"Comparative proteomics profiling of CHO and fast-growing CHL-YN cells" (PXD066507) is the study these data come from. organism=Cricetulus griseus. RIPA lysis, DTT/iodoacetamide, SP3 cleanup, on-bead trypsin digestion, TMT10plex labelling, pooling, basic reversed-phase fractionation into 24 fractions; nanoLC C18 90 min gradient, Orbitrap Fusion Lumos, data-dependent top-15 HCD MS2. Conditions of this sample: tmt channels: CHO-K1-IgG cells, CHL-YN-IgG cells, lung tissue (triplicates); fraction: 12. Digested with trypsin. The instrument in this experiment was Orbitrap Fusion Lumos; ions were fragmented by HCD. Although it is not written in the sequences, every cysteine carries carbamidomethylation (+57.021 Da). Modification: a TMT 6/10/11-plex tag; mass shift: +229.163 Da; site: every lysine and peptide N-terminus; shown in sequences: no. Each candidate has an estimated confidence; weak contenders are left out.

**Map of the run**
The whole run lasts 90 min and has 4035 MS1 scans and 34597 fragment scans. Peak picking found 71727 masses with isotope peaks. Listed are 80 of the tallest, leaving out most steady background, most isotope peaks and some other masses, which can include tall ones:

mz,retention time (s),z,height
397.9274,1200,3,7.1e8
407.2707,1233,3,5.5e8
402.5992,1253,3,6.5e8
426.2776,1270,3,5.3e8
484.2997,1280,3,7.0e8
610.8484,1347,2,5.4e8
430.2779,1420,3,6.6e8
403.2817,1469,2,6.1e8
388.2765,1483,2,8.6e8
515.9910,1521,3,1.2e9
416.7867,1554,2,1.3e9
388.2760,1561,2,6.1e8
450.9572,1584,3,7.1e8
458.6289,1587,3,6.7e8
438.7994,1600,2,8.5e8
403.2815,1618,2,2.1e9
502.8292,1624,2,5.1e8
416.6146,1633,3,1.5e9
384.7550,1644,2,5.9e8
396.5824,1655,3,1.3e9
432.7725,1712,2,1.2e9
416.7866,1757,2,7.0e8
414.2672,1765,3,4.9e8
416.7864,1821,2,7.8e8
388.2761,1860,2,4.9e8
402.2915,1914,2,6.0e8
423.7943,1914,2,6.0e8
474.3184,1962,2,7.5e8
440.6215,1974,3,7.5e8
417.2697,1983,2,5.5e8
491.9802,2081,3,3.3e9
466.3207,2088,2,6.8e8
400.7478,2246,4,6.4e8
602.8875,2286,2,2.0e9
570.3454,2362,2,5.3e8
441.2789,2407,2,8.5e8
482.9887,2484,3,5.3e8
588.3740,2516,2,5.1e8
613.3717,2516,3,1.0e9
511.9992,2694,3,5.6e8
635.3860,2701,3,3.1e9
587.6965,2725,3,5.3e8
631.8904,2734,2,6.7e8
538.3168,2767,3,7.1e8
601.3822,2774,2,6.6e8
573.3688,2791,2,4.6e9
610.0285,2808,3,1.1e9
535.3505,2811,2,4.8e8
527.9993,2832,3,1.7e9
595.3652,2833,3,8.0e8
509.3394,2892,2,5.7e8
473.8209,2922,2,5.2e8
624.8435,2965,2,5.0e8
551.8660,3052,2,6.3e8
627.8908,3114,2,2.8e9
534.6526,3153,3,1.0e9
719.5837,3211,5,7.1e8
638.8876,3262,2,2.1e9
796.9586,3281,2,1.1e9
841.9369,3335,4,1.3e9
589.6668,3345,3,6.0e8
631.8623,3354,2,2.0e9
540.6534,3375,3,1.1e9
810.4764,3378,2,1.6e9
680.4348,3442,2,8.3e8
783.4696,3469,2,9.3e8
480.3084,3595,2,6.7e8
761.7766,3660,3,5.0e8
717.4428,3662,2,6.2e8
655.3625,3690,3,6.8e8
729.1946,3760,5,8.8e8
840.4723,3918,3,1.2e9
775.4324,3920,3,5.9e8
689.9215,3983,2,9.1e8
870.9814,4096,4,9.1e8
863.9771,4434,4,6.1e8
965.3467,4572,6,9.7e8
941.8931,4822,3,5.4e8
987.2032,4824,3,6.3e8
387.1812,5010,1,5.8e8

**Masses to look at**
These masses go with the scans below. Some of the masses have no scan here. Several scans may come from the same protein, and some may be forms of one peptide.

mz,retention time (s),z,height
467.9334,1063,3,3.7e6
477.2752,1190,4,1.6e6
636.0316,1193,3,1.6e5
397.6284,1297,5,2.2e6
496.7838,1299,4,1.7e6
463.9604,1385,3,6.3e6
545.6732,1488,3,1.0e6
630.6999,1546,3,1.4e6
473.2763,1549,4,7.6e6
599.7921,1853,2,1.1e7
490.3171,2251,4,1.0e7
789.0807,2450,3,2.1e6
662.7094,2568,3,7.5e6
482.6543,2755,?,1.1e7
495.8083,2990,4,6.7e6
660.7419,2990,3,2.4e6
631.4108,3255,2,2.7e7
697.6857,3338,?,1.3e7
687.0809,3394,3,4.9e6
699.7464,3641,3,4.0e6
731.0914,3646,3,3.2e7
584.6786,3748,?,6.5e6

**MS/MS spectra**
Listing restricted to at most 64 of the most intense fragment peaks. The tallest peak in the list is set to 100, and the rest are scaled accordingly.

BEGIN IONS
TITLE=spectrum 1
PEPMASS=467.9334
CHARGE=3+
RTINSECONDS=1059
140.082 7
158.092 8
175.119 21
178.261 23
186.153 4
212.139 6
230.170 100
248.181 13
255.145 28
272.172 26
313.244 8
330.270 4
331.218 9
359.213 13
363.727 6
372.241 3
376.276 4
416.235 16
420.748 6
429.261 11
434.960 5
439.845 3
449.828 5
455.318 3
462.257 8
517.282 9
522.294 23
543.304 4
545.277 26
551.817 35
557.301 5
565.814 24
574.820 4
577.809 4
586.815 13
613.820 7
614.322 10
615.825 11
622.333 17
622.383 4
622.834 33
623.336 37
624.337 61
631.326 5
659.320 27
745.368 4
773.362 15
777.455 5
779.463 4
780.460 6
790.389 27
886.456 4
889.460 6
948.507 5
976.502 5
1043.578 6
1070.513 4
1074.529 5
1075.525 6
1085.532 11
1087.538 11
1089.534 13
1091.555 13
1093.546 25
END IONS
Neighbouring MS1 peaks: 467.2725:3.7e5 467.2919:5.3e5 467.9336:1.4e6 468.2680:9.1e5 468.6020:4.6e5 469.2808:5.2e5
Suggested sequence: EGENNKPR, probability 99%
Protein: Chromobox 5 (HP1 alpha, Q6E6J6)
Fragment ions:
  230.170 whole tag
  255.145 y2-NH3
  659.320 b4
  272.172 y2
  545.277 b3
  565.814 b6++
  522.294 y7++
  175.119 y1
  416.235 b2
  773.362 b5
  359.213 b1
  429.261 y5++
  517.282 a3
  331.218 a1
  462.257 p-NH3+++
  158.092 y1-NH3
  363.727 y4-NH3++
  1043.578 y7
  420.748 y5-NH3++
  557.301 b6-NH3++
  631.326 a4
  745.368 a5
  372.241 y4++

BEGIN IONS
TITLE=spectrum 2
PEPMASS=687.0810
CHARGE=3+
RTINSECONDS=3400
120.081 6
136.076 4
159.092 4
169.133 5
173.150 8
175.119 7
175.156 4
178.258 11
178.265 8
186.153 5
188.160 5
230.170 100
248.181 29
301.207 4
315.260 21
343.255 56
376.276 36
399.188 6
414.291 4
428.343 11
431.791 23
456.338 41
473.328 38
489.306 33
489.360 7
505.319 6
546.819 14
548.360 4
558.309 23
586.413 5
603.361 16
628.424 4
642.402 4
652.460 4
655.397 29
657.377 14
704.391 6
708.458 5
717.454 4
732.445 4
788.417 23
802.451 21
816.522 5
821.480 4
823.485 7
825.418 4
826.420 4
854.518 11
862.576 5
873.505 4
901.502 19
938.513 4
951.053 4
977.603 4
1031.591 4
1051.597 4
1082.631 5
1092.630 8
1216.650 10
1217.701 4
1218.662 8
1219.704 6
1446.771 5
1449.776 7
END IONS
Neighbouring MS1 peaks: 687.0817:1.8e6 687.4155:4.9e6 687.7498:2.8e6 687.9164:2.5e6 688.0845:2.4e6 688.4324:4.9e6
Suggested sequence: LIPVSDIN[+0.9840]DKEK, probability 99%
Protein: Amidophosphoribosyltransferase (Ppat, A0A061IN58)
Fragment ions:
  230.170 whole tag
  343.255 b1
  456.338 b2
  376.276 y1
  489.306 y4++
  431.791 y3++
  315.260 a1
  802.451 y10++
  603.361 y6++
  546.819 y5++
  854.518 b6
  428.343 a2
  1092.630 y5
  505.319 y2
  399.188 int PVSD
  704.391 y8++
  1082.631 b8
  862.576 y3
  977.603 y4
  652.460 b4

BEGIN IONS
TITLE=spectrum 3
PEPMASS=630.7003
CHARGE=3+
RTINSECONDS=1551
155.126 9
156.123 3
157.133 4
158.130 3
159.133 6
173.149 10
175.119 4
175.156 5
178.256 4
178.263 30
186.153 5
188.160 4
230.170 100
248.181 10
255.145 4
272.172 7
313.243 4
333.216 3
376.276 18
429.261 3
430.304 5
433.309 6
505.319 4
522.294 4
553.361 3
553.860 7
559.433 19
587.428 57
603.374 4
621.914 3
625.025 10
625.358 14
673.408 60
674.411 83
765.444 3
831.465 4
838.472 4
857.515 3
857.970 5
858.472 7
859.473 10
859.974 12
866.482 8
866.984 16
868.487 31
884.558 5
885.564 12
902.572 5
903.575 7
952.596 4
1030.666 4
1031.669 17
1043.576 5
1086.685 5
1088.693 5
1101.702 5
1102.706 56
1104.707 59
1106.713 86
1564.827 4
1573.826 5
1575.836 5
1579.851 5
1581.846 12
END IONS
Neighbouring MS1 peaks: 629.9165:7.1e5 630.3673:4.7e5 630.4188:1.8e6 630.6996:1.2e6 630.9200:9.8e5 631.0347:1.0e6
Compared with scan 1, the neutral mass is about 488.30 Da heavier. Shared peaks include that scan's y1, y2, y5++, y7 and y7++.
Suggested sequence: MKEGENNKPR, probability 90%
Protein: Chromobox 5 (HP1 alpha, Q6E6J6)
Fragment ions:
  230.170 whole tag
  625.358 p-NH3+++ isotope
  625.025 p-NH3+++
  272.172 y2
  1043.576 y7
  175.119 y1
  255.145 y2-NH3
  522.294 y7++
  429.261 y5++
  765.444 y9++
  333.216 a1
  857.515 y5

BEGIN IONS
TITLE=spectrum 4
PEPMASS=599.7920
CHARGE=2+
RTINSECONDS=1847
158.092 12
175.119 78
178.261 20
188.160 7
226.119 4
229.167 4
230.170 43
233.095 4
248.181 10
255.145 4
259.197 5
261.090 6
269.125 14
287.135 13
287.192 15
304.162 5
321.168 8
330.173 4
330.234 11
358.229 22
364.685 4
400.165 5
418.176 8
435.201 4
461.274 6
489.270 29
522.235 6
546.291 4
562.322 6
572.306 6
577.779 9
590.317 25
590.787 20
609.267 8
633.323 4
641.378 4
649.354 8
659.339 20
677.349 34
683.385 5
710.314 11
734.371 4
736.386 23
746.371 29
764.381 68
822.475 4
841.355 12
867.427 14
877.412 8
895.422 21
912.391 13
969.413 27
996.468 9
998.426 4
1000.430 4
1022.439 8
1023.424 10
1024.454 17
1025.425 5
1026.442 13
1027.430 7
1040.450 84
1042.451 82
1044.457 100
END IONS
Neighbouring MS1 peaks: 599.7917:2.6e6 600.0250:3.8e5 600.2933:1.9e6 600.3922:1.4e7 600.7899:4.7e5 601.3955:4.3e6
Suggested sequence: GAMTSSMER, probability 99%
Protein: Myelin expression factor 2 (A0A8C2N461)
Fragment ions:
  175.119 y1
  764.381 b6
  230.170 whole tag
  677.349 b5
  746.371 b6-H2O
  489.270 b3
  590.317 b4
  736.386 a6
  358.229 b2
  895.422 b7
  659.339 b5-H2O
  590.787 p-H2O++
  287.192 b1
  867.427 a7
  912.391 y8
  287.135 y2-NH3
  841.355 y7
  158.092 y1-NH3
  710.314 y6
  330.234 a2
  609.267 y5
  877.412 b7-H2O
  418.176 y3-NH3
  649.354 a5
  261.090 int ME
  461.274 a3
  572.306 b4-H2O
  562.322 a4
  522.235 y4
  259.197 a1
  304.162 y2
  435.201 y3
  233.095 int MT

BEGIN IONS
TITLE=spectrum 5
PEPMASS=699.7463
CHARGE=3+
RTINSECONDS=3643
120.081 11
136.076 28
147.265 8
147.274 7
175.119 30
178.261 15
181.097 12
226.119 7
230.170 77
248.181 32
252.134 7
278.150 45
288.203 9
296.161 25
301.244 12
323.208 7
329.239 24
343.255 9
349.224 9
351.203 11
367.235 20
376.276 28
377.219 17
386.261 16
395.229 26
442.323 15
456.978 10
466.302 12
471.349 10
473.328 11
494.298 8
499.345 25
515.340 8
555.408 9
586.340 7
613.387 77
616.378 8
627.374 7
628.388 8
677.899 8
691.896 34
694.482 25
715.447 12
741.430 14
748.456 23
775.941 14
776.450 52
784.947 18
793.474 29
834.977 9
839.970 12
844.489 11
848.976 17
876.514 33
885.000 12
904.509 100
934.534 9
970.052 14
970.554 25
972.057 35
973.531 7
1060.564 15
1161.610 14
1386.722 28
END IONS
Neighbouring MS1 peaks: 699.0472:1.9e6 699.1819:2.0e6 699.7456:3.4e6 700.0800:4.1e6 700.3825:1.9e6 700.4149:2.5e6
Suggested sequence: VLLRPQTSEEVSQILR, probability 99%
Protein: D-2-hydroxyglutarate dehydrogenase, mitochondrial (D2hgdh, G3H4W2)
Fragment ions:
  230.170 whole tag
  691.896 b10++
  175.119 y1
  1386.722 y12
  694.482 b4-NH3
  329.239 b1
  784.947 b12++
  848.976 b13++
  1060.564 y9
  442.323 b2
  741.430 b11++
  1161.610 y10
  775.941 b12-H2O++
  839.970 b13-H2O++
  885.000 y15++
  301.244 a1
  715.447 y6
  844.489 y7
  555.408 b3
  288.203 y2
  349.224 y6-H2O++
  616.378 y5
  973.531 y8
  627.374 b9++

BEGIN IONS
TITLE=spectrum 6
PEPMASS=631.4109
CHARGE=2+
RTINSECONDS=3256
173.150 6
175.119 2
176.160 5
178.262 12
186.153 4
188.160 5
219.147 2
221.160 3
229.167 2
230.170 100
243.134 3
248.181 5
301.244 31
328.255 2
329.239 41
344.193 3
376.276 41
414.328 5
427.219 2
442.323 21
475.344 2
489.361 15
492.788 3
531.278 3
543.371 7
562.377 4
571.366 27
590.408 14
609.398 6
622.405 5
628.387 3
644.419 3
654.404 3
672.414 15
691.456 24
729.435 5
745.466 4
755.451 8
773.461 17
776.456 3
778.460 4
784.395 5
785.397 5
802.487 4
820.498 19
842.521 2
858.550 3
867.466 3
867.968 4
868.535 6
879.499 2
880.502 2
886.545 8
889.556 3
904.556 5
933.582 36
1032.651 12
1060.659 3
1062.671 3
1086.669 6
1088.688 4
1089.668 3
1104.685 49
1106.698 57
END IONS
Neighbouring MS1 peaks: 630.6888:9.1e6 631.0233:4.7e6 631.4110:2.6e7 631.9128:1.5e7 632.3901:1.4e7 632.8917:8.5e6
Suggested sequence: VLETTLK, probability 99%
Protein: Vitamin D-binding protein (I79_023286, G3IHJ6)
Fragment ions:
  230.170 whole tag
  329.239 b1
  376.276 y1
  933.582 y6
  301.244 a1
  571.366 b3
  691.456 y4
  442.323 b2
  820.498 y5
  773.461 b5
  489.361 y2
  672.414 b4
  590.408 y3
  755.451 b5-H2O
  886.545 b6
  543.371 a3
  868.535 b6-H2O
  622.405 p-H2O++
  414.328 a2
  745.466 a5
  802.487 y5-H2O
  644.419 a4
  858.550 a6
  654.404 b4-H2O
  243.134 int LE

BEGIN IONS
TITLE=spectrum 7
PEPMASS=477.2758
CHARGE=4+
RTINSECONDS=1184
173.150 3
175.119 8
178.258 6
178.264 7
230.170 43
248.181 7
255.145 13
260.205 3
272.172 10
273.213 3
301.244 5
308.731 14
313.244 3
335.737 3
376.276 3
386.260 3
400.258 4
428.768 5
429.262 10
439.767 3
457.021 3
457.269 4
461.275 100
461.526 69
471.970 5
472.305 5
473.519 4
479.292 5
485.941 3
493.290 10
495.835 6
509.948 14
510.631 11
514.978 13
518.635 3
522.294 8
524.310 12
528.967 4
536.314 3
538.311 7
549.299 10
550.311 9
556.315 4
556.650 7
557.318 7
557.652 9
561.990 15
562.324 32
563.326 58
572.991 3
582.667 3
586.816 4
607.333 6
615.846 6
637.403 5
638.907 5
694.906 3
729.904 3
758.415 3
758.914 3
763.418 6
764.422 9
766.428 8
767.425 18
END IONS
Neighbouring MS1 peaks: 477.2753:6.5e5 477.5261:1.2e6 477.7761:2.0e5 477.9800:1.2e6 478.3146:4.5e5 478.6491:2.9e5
Compared with scan 3, this peptide measures about 16.00 Da heavier. Shared peaks include that scan's y1, y2, y5++ and y7++.
Suggested sequence: M[+15.9949]KEGENNKPR, probability 90%
Protein: Chromobox 5 (HP1 alpha, Q6E6J6)
Fragment ions:
  461.275 p-CH4SO++++
  461.526 p-CH4SO++++ isotope
  230.170 whole tag
  255.145 y2-NH3
  510.631 y9+++
  272.172 y2
  429.262 y5++
  522.294 y7++
  175.119 y1
  586.816 y8++

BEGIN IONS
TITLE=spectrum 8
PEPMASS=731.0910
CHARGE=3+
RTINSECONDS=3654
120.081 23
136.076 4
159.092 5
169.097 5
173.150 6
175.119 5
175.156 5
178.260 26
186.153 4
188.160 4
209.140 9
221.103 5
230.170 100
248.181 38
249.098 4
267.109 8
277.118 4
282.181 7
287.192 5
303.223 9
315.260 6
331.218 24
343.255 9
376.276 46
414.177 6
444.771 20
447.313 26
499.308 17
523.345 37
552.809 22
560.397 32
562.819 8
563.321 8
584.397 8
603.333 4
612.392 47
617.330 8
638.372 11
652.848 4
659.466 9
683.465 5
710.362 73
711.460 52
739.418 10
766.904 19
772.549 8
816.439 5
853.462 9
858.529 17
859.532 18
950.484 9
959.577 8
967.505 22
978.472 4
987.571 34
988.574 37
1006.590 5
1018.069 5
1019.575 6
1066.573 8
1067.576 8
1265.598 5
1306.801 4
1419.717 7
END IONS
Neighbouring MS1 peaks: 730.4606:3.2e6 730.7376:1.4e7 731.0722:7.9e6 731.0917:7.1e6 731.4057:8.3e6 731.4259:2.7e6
Suggested sequence: WKDTDEADLVLAK, probability 99%
Protein: Chromobox 5 (HP1 alpha, Q6E6J6)
Fragment ions:
  230.170 whole tag
  710.362 b8++
  376.276 y1
  560.397 y3
  447.313 y2
  552.809 b5++
  444.771 b3++
  766.904 b9++
  659.466 y4
  617.330 b6++
  772.549 y5
  1419.717 b8
  159.092 imm W
  816.439 b10++
  652.848 b7++
Probable co-eluting peptide: TPALVFEHVNNTDFK (3+), giving b3 499.308, y2 523.345, b4 612.392, y3 638.372, b5 711.460, y4 739.418, y5 853.462, b6 858.529, y6 967.505, b7 987.571, y7 1066.573

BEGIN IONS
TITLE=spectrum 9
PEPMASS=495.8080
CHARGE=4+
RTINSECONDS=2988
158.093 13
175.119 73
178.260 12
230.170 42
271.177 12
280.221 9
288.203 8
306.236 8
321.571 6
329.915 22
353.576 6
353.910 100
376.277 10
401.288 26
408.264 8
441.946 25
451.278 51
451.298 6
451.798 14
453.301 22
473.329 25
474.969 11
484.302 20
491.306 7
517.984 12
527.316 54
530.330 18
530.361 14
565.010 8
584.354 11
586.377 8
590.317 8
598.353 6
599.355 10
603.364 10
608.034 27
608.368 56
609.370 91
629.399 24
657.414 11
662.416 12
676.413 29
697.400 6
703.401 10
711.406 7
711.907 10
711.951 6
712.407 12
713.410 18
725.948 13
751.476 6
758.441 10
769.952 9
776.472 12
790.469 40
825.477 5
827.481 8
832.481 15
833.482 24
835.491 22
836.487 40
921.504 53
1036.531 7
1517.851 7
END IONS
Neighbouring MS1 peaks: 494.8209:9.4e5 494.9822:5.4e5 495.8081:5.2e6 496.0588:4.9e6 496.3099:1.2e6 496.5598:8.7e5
Suggested sequence: KKDYEVELLR, probability 99%
Protein: Nucleolar transcription factor 1 (Ubtf, A0A8C2M6T1)
Fragment ions:
  353.910 b3+++
  175.119 y1
  527.316 b7+++
  921.504 y7
  451.278 b5+++
  230.170 whole tag
  790.469 b7++
  676.413 b5++
  401.288 y3
  629.399 y5
  484.302 b6+++
  530.330 y4
  530.361 b3++
  725.948 b6++
  158.093 y1-NH3
  271.177 y2-NH3
  758.441 y6
  408.264 b4+++
  565.010 b8+++
  288.203 y2
  1036.531 y8
  491.306 p-H2O++++
  697.400 y9++

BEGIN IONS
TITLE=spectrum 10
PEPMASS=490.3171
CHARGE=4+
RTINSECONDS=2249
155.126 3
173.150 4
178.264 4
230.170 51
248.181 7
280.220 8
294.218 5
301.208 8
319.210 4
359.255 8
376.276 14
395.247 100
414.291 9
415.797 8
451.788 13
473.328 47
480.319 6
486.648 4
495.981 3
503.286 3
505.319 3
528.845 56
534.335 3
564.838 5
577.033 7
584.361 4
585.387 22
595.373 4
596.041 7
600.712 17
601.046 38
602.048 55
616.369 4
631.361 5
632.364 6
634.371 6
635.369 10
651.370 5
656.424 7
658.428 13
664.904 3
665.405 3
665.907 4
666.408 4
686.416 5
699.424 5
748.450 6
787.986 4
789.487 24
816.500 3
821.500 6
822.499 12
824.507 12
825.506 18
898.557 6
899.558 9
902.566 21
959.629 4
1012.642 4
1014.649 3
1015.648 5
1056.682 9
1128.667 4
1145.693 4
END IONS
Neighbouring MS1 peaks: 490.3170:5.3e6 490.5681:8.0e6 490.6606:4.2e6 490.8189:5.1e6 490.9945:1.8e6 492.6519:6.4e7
Suggested sequence: KSDIPEKPK, probability 99%
Protein: Nucleolar transcription factor 1 (Ubtf, A0A8C2M6T1)
Fragment ions:
  395.247 b3++
  528.845 y5++
  230.170 whole tag
  473.328 y2
  789.487 b3
  585.387 y6++
  902.566 b4
  376.276 y1
  451.788 b4++
  1056.682 y5
  415.797 y3++
  480.319 y4++
  564.838 b6++
  686.416 y8++
  294.218 b1++
  584.361 int PEK
  959.629 y4
  1128.667 b6
  495.981 b7+++

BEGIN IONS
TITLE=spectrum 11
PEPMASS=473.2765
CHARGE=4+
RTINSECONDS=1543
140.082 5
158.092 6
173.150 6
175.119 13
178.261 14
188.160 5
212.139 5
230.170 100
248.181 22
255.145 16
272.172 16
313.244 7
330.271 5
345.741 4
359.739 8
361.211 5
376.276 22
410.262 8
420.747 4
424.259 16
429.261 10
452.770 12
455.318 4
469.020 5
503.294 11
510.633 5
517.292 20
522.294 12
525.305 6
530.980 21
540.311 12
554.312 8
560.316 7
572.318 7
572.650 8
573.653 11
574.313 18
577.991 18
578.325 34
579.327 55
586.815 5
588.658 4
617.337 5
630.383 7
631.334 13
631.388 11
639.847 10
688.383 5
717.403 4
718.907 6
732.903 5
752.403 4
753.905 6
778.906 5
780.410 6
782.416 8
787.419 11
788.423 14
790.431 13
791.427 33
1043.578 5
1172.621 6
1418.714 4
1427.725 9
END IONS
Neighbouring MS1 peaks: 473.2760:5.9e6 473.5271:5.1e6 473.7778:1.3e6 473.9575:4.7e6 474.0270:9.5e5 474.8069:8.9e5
Same neutral mass as scan 3, in a different charge state and at about the same time. Recurring here: scan 3's y1, y2, y5++, y7 and y7++.
Suggested sequence: MKEGENNKPR, probability 99%
Protein: Chromobox 5 (HP1 alpha, Q6E6J6)
Fragment ions:
  230.170 whole tag
  517.292 b5++
  574.313 b6++
  255.145 y2-NH3
  272.172 y2
  424.259 b3++
  631.334 b7++
  175.119 y1
  540.311 b8+++
  452.770 b4++
  522.294 y7++
  429.261 y5++
  359.739 b2++
  1172.621 y8
  158.092 y1-NH3
  361.211 b1
  1043.578 y7
  586.815 y8++
  510.633 y9+++
  469.020 p-NH3++++
  420.747 y5-NH3++

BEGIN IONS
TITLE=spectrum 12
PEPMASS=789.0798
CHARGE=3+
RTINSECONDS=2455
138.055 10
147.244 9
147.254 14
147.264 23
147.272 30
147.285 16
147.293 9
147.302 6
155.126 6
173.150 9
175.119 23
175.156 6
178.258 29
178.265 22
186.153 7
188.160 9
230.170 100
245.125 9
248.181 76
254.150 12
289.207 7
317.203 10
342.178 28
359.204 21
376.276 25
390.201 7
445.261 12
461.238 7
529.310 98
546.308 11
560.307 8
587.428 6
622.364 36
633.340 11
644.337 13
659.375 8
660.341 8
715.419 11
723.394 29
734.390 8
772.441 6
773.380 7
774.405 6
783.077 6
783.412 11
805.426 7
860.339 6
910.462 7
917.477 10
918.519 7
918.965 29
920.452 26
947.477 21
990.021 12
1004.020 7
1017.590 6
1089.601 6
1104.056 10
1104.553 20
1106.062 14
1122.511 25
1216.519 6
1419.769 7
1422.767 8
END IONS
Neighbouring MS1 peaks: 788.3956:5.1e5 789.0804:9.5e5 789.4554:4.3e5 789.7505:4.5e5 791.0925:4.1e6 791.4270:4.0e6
Suggested sequence: SQTSTADSDLKEDGIPSR, probability 99%
Protein: MAP/microtubule affinity-regulating kinase 3 (Mark3, A0A9J7JRJ8)
Fragment ions:
  230.170 whole tag
  529.310 y5
  622.364 y9++
  918.965 b13++
  723.394 y11++
  342.178 y3-NH3
  920.452 b7
  1122.511 b9
  175.119 y1
  359.204 y3
  947.477 b14++
  644.337 y6
  445.261 b2
  715.419 int DLKE
  633.340 b4
  783.412 p-NH3+++
  546.308 b3
  317.203 b1
  245.125 y2-NH3
  734.390 b5
  289.207 a1
  910.462 y15++
  773.380 y7
  1004.020 b15++
  805.426 b6
  783.077 p-H2O+++

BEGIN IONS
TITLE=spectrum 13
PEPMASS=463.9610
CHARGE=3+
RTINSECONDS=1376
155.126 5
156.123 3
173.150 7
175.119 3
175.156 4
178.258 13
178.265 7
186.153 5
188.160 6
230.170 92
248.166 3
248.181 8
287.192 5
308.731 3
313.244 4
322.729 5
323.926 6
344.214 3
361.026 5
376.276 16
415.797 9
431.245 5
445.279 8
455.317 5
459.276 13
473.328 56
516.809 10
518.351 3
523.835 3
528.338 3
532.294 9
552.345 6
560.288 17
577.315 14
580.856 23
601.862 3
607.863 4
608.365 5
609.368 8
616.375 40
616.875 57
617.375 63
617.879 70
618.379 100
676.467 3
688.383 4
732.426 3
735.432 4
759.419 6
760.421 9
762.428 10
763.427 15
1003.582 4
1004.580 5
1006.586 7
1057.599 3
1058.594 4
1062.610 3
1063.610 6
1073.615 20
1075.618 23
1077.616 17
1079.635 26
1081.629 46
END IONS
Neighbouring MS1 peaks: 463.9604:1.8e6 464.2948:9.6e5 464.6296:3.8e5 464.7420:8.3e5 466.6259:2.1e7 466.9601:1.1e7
Suggested sequence: GGSEKPK, probability 90%
Protein: Nucleolar transcription factor 1 (Ubtf, A0A8C2M6T1)
Fragment ions:
  230.170 whole tag
  473.328 y2
  560.288 b4
  376.276 y1
  459.276 b5++
  532.294 a4
  415.797 y3++
  552.345 y6++
  431.245 b3
  287.192 b1
  455.317 y2-H2O
  344.214 b2
  523.835 y5++

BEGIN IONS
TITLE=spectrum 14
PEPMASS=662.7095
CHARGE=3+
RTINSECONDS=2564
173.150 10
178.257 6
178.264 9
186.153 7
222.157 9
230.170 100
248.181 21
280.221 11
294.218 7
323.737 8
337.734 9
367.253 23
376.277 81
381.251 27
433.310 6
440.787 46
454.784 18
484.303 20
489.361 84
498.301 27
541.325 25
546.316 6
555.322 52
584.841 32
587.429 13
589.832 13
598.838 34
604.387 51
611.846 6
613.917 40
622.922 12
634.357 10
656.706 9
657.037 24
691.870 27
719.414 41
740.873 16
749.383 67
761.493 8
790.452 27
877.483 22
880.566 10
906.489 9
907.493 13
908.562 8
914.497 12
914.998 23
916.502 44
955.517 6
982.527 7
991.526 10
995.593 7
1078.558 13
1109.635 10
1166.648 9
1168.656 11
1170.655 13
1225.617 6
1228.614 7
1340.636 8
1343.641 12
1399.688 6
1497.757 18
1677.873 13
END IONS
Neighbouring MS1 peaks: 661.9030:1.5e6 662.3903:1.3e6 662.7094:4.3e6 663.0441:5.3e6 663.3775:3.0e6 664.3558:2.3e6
Suggested sequence: KSSFSNSADDIK, probability 99%
Protein: Chromobox 5 (HP1 alpha, Q6E6J6)
Fragment ions:
  230.170 whole tag
  489.361 y2
  376.277 y1
  749.383 b10++
  555.322 b6++
  604.387 y3
  719.414 y4
  598.838 b7++
  498.301 b5++
  381.251 b3++
  790.452 y5
  691.870 b9++
  657.037 p-NH3+++
  877.483 y6
  454.784 b4++
  1497.757 b10
  740.873 b10-NH3++
  1078.558 y8
  589.832 b7-H2O++
  587.429 b1
  880.566 a4
  991.526 y7
  634.357 b8++
  1109.635 b6
  656.706 p-H2O+++
  337.734 b2++
  761.493 b3
  908.562 b4
  995.593 b5
  294.218 b1++
  546.316 b6-H2O++
  1399.688 y11
  1225.617 y9

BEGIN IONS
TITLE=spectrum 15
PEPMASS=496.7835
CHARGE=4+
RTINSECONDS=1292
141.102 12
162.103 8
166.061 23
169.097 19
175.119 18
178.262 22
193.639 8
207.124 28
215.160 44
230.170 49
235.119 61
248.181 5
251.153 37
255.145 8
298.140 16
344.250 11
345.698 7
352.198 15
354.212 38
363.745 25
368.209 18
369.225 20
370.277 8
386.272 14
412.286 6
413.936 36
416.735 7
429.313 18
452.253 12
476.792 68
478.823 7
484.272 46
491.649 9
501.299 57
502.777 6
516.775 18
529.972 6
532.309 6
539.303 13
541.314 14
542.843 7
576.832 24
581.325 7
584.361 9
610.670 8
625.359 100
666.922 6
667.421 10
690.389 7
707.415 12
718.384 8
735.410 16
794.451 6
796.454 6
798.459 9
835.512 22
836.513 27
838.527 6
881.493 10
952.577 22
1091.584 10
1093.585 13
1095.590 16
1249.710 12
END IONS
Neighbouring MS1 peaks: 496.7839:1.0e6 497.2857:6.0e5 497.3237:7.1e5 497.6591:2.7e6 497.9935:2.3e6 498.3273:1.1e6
Suggested sequence: RDPHPAEPEKPPR, probability 99%
Protein: Myelin expression factor 2 (A0A8C2N461)
Fragment ions:
  625.359 y9++
  476.792 y6++
  235.119 int PH
  501.299 b2
  230.170 whole tag
  484.272 b2-NH3
  251.153 b2++
  207.124 int PH-CO
  363.745 y4++
  576.832 y8++
  952.577 y6
  369.225 y3
  169.097 int PA
  368.209 b4++
  175.119 y1
  516.775 b7++
  298.140 int PAE
  735.410 b4
  352.198 y3-NH3
  541.314 y7++
  386.272 b1
  539.303 b10+++
  1249.710 y9
  452.253 b6++
  707.415 a4
  141.102 int PA-CO
  881.493 int PAEPEK
  584.361 int PEK
  255.145 y2-NH3
  193.639 b1++
  718.384 b4-NH3
  581.325 b3-NH3
  416.735 b5++
  532.309 y7-H2O++

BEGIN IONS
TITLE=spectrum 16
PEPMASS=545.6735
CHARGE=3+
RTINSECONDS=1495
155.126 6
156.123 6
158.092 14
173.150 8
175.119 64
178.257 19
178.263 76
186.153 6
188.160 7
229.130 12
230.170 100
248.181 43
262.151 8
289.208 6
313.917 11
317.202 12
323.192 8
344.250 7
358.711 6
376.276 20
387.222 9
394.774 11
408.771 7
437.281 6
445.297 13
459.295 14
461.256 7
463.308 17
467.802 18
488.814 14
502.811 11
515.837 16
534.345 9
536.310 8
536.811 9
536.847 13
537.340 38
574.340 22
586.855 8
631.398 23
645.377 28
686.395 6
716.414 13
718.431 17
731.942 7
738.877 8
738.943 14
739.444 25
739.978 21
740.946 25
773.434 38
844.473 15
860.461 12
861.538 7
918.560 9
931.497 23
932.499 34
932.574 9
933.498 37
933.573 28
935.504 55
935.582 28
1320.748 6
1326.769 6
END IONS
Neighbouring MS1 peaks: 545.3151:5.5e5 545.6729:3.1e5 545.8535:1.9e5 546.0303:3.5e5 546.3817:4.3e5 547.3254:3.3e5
Suggested sequence: KQTTSPASK, probability 90%
Protein: Nucleolar transcription factor 1 (Ubtf, A0A8C2M6T1)
Fragment ions:
  230.170 whole tag
  631.398 y4
  376.276 y1
  463.308 y2
  718.431 y5
  459.295 b4++
  445.297 y2-H2O
  502.811 b5++
  534.345 y3
  586.855 b7++
  408.771 b3++

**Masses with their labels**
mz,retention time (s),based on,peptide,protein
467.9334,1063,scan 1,EGENNKPR,HP1 alpha
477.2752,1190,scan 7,M[+15.9949]KEGENNKPR,HP1 alpha
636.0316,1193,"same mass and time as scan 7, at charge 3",M[+15.9949]KEGENNKPR,HP1 alpha
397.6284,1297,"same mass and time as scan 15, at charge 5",RDPHPAEPEKPPR,Myelin expression factor 2 (A0A8C2N461)
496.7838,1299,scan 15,RDPHPAEPEKPPR,Myelin expression factor 2 (A0A8C2N461)
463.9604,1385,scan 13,GGSEKPK,Ubtf
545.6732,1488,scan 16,KQTTSPASK,Ubtf
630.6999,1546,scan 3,MKEGENNKPR,HP1 alpha
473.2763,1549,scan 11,MKEGENNKPR,HP1 alpha
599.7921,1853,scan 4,GAMTSSMER,Myelin expression factor 2 (A0A8C2N461)
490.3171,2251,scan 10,KSDIPEKPK,Ubtf
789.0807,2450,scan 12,SQTSTADSDLKEDGIPSR,Mark3
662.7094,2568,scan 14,KSSFSNSADDIK,HP1 alpha
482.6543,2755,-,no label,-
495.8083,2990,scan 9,KKDYEVELLR,Ubtf
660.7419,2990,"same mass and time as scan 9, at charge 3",KKDYEVELLR,Ubtf
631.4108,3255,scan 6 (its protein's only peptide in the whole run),VLETTLK,Vitamin D-binding protein (G3IHJ6) (rests on one peptide)
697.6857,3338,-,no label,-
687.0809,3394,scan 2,LIPVSDIN[+0.9840]DKEK,Ppat
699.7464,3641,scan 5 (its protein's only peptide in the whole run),VLLRPQTSEEVSQILR,D2hgdh (rests on one peptide)
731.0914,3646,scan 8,WKDTDEADLVLAK,HP1 alpha
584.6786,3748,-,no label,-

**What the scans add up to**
- Scans 1, 3, 7, 8, 11 and 14: 4 peptides of Chromobox 5 (HP1 alpha, Q6E6J6). These scans cover residues 73-82, 91-102 and 142-154 of its 191 residues.
- Scans 4 and 15: 2 peptides of Myelin expression factor 2 (A0A8C2N461). These scans cover residues 25-37 and 403-411 of its 596 residues.
- Scans 9, 10, 13 and 16: 4 peptides of Nucleolar transcription factor 1 (Ubtf, A0A8C2M6T1). These scans cover residues 192-200, 351-360, 385-393 and 402-408 of its 764 residues.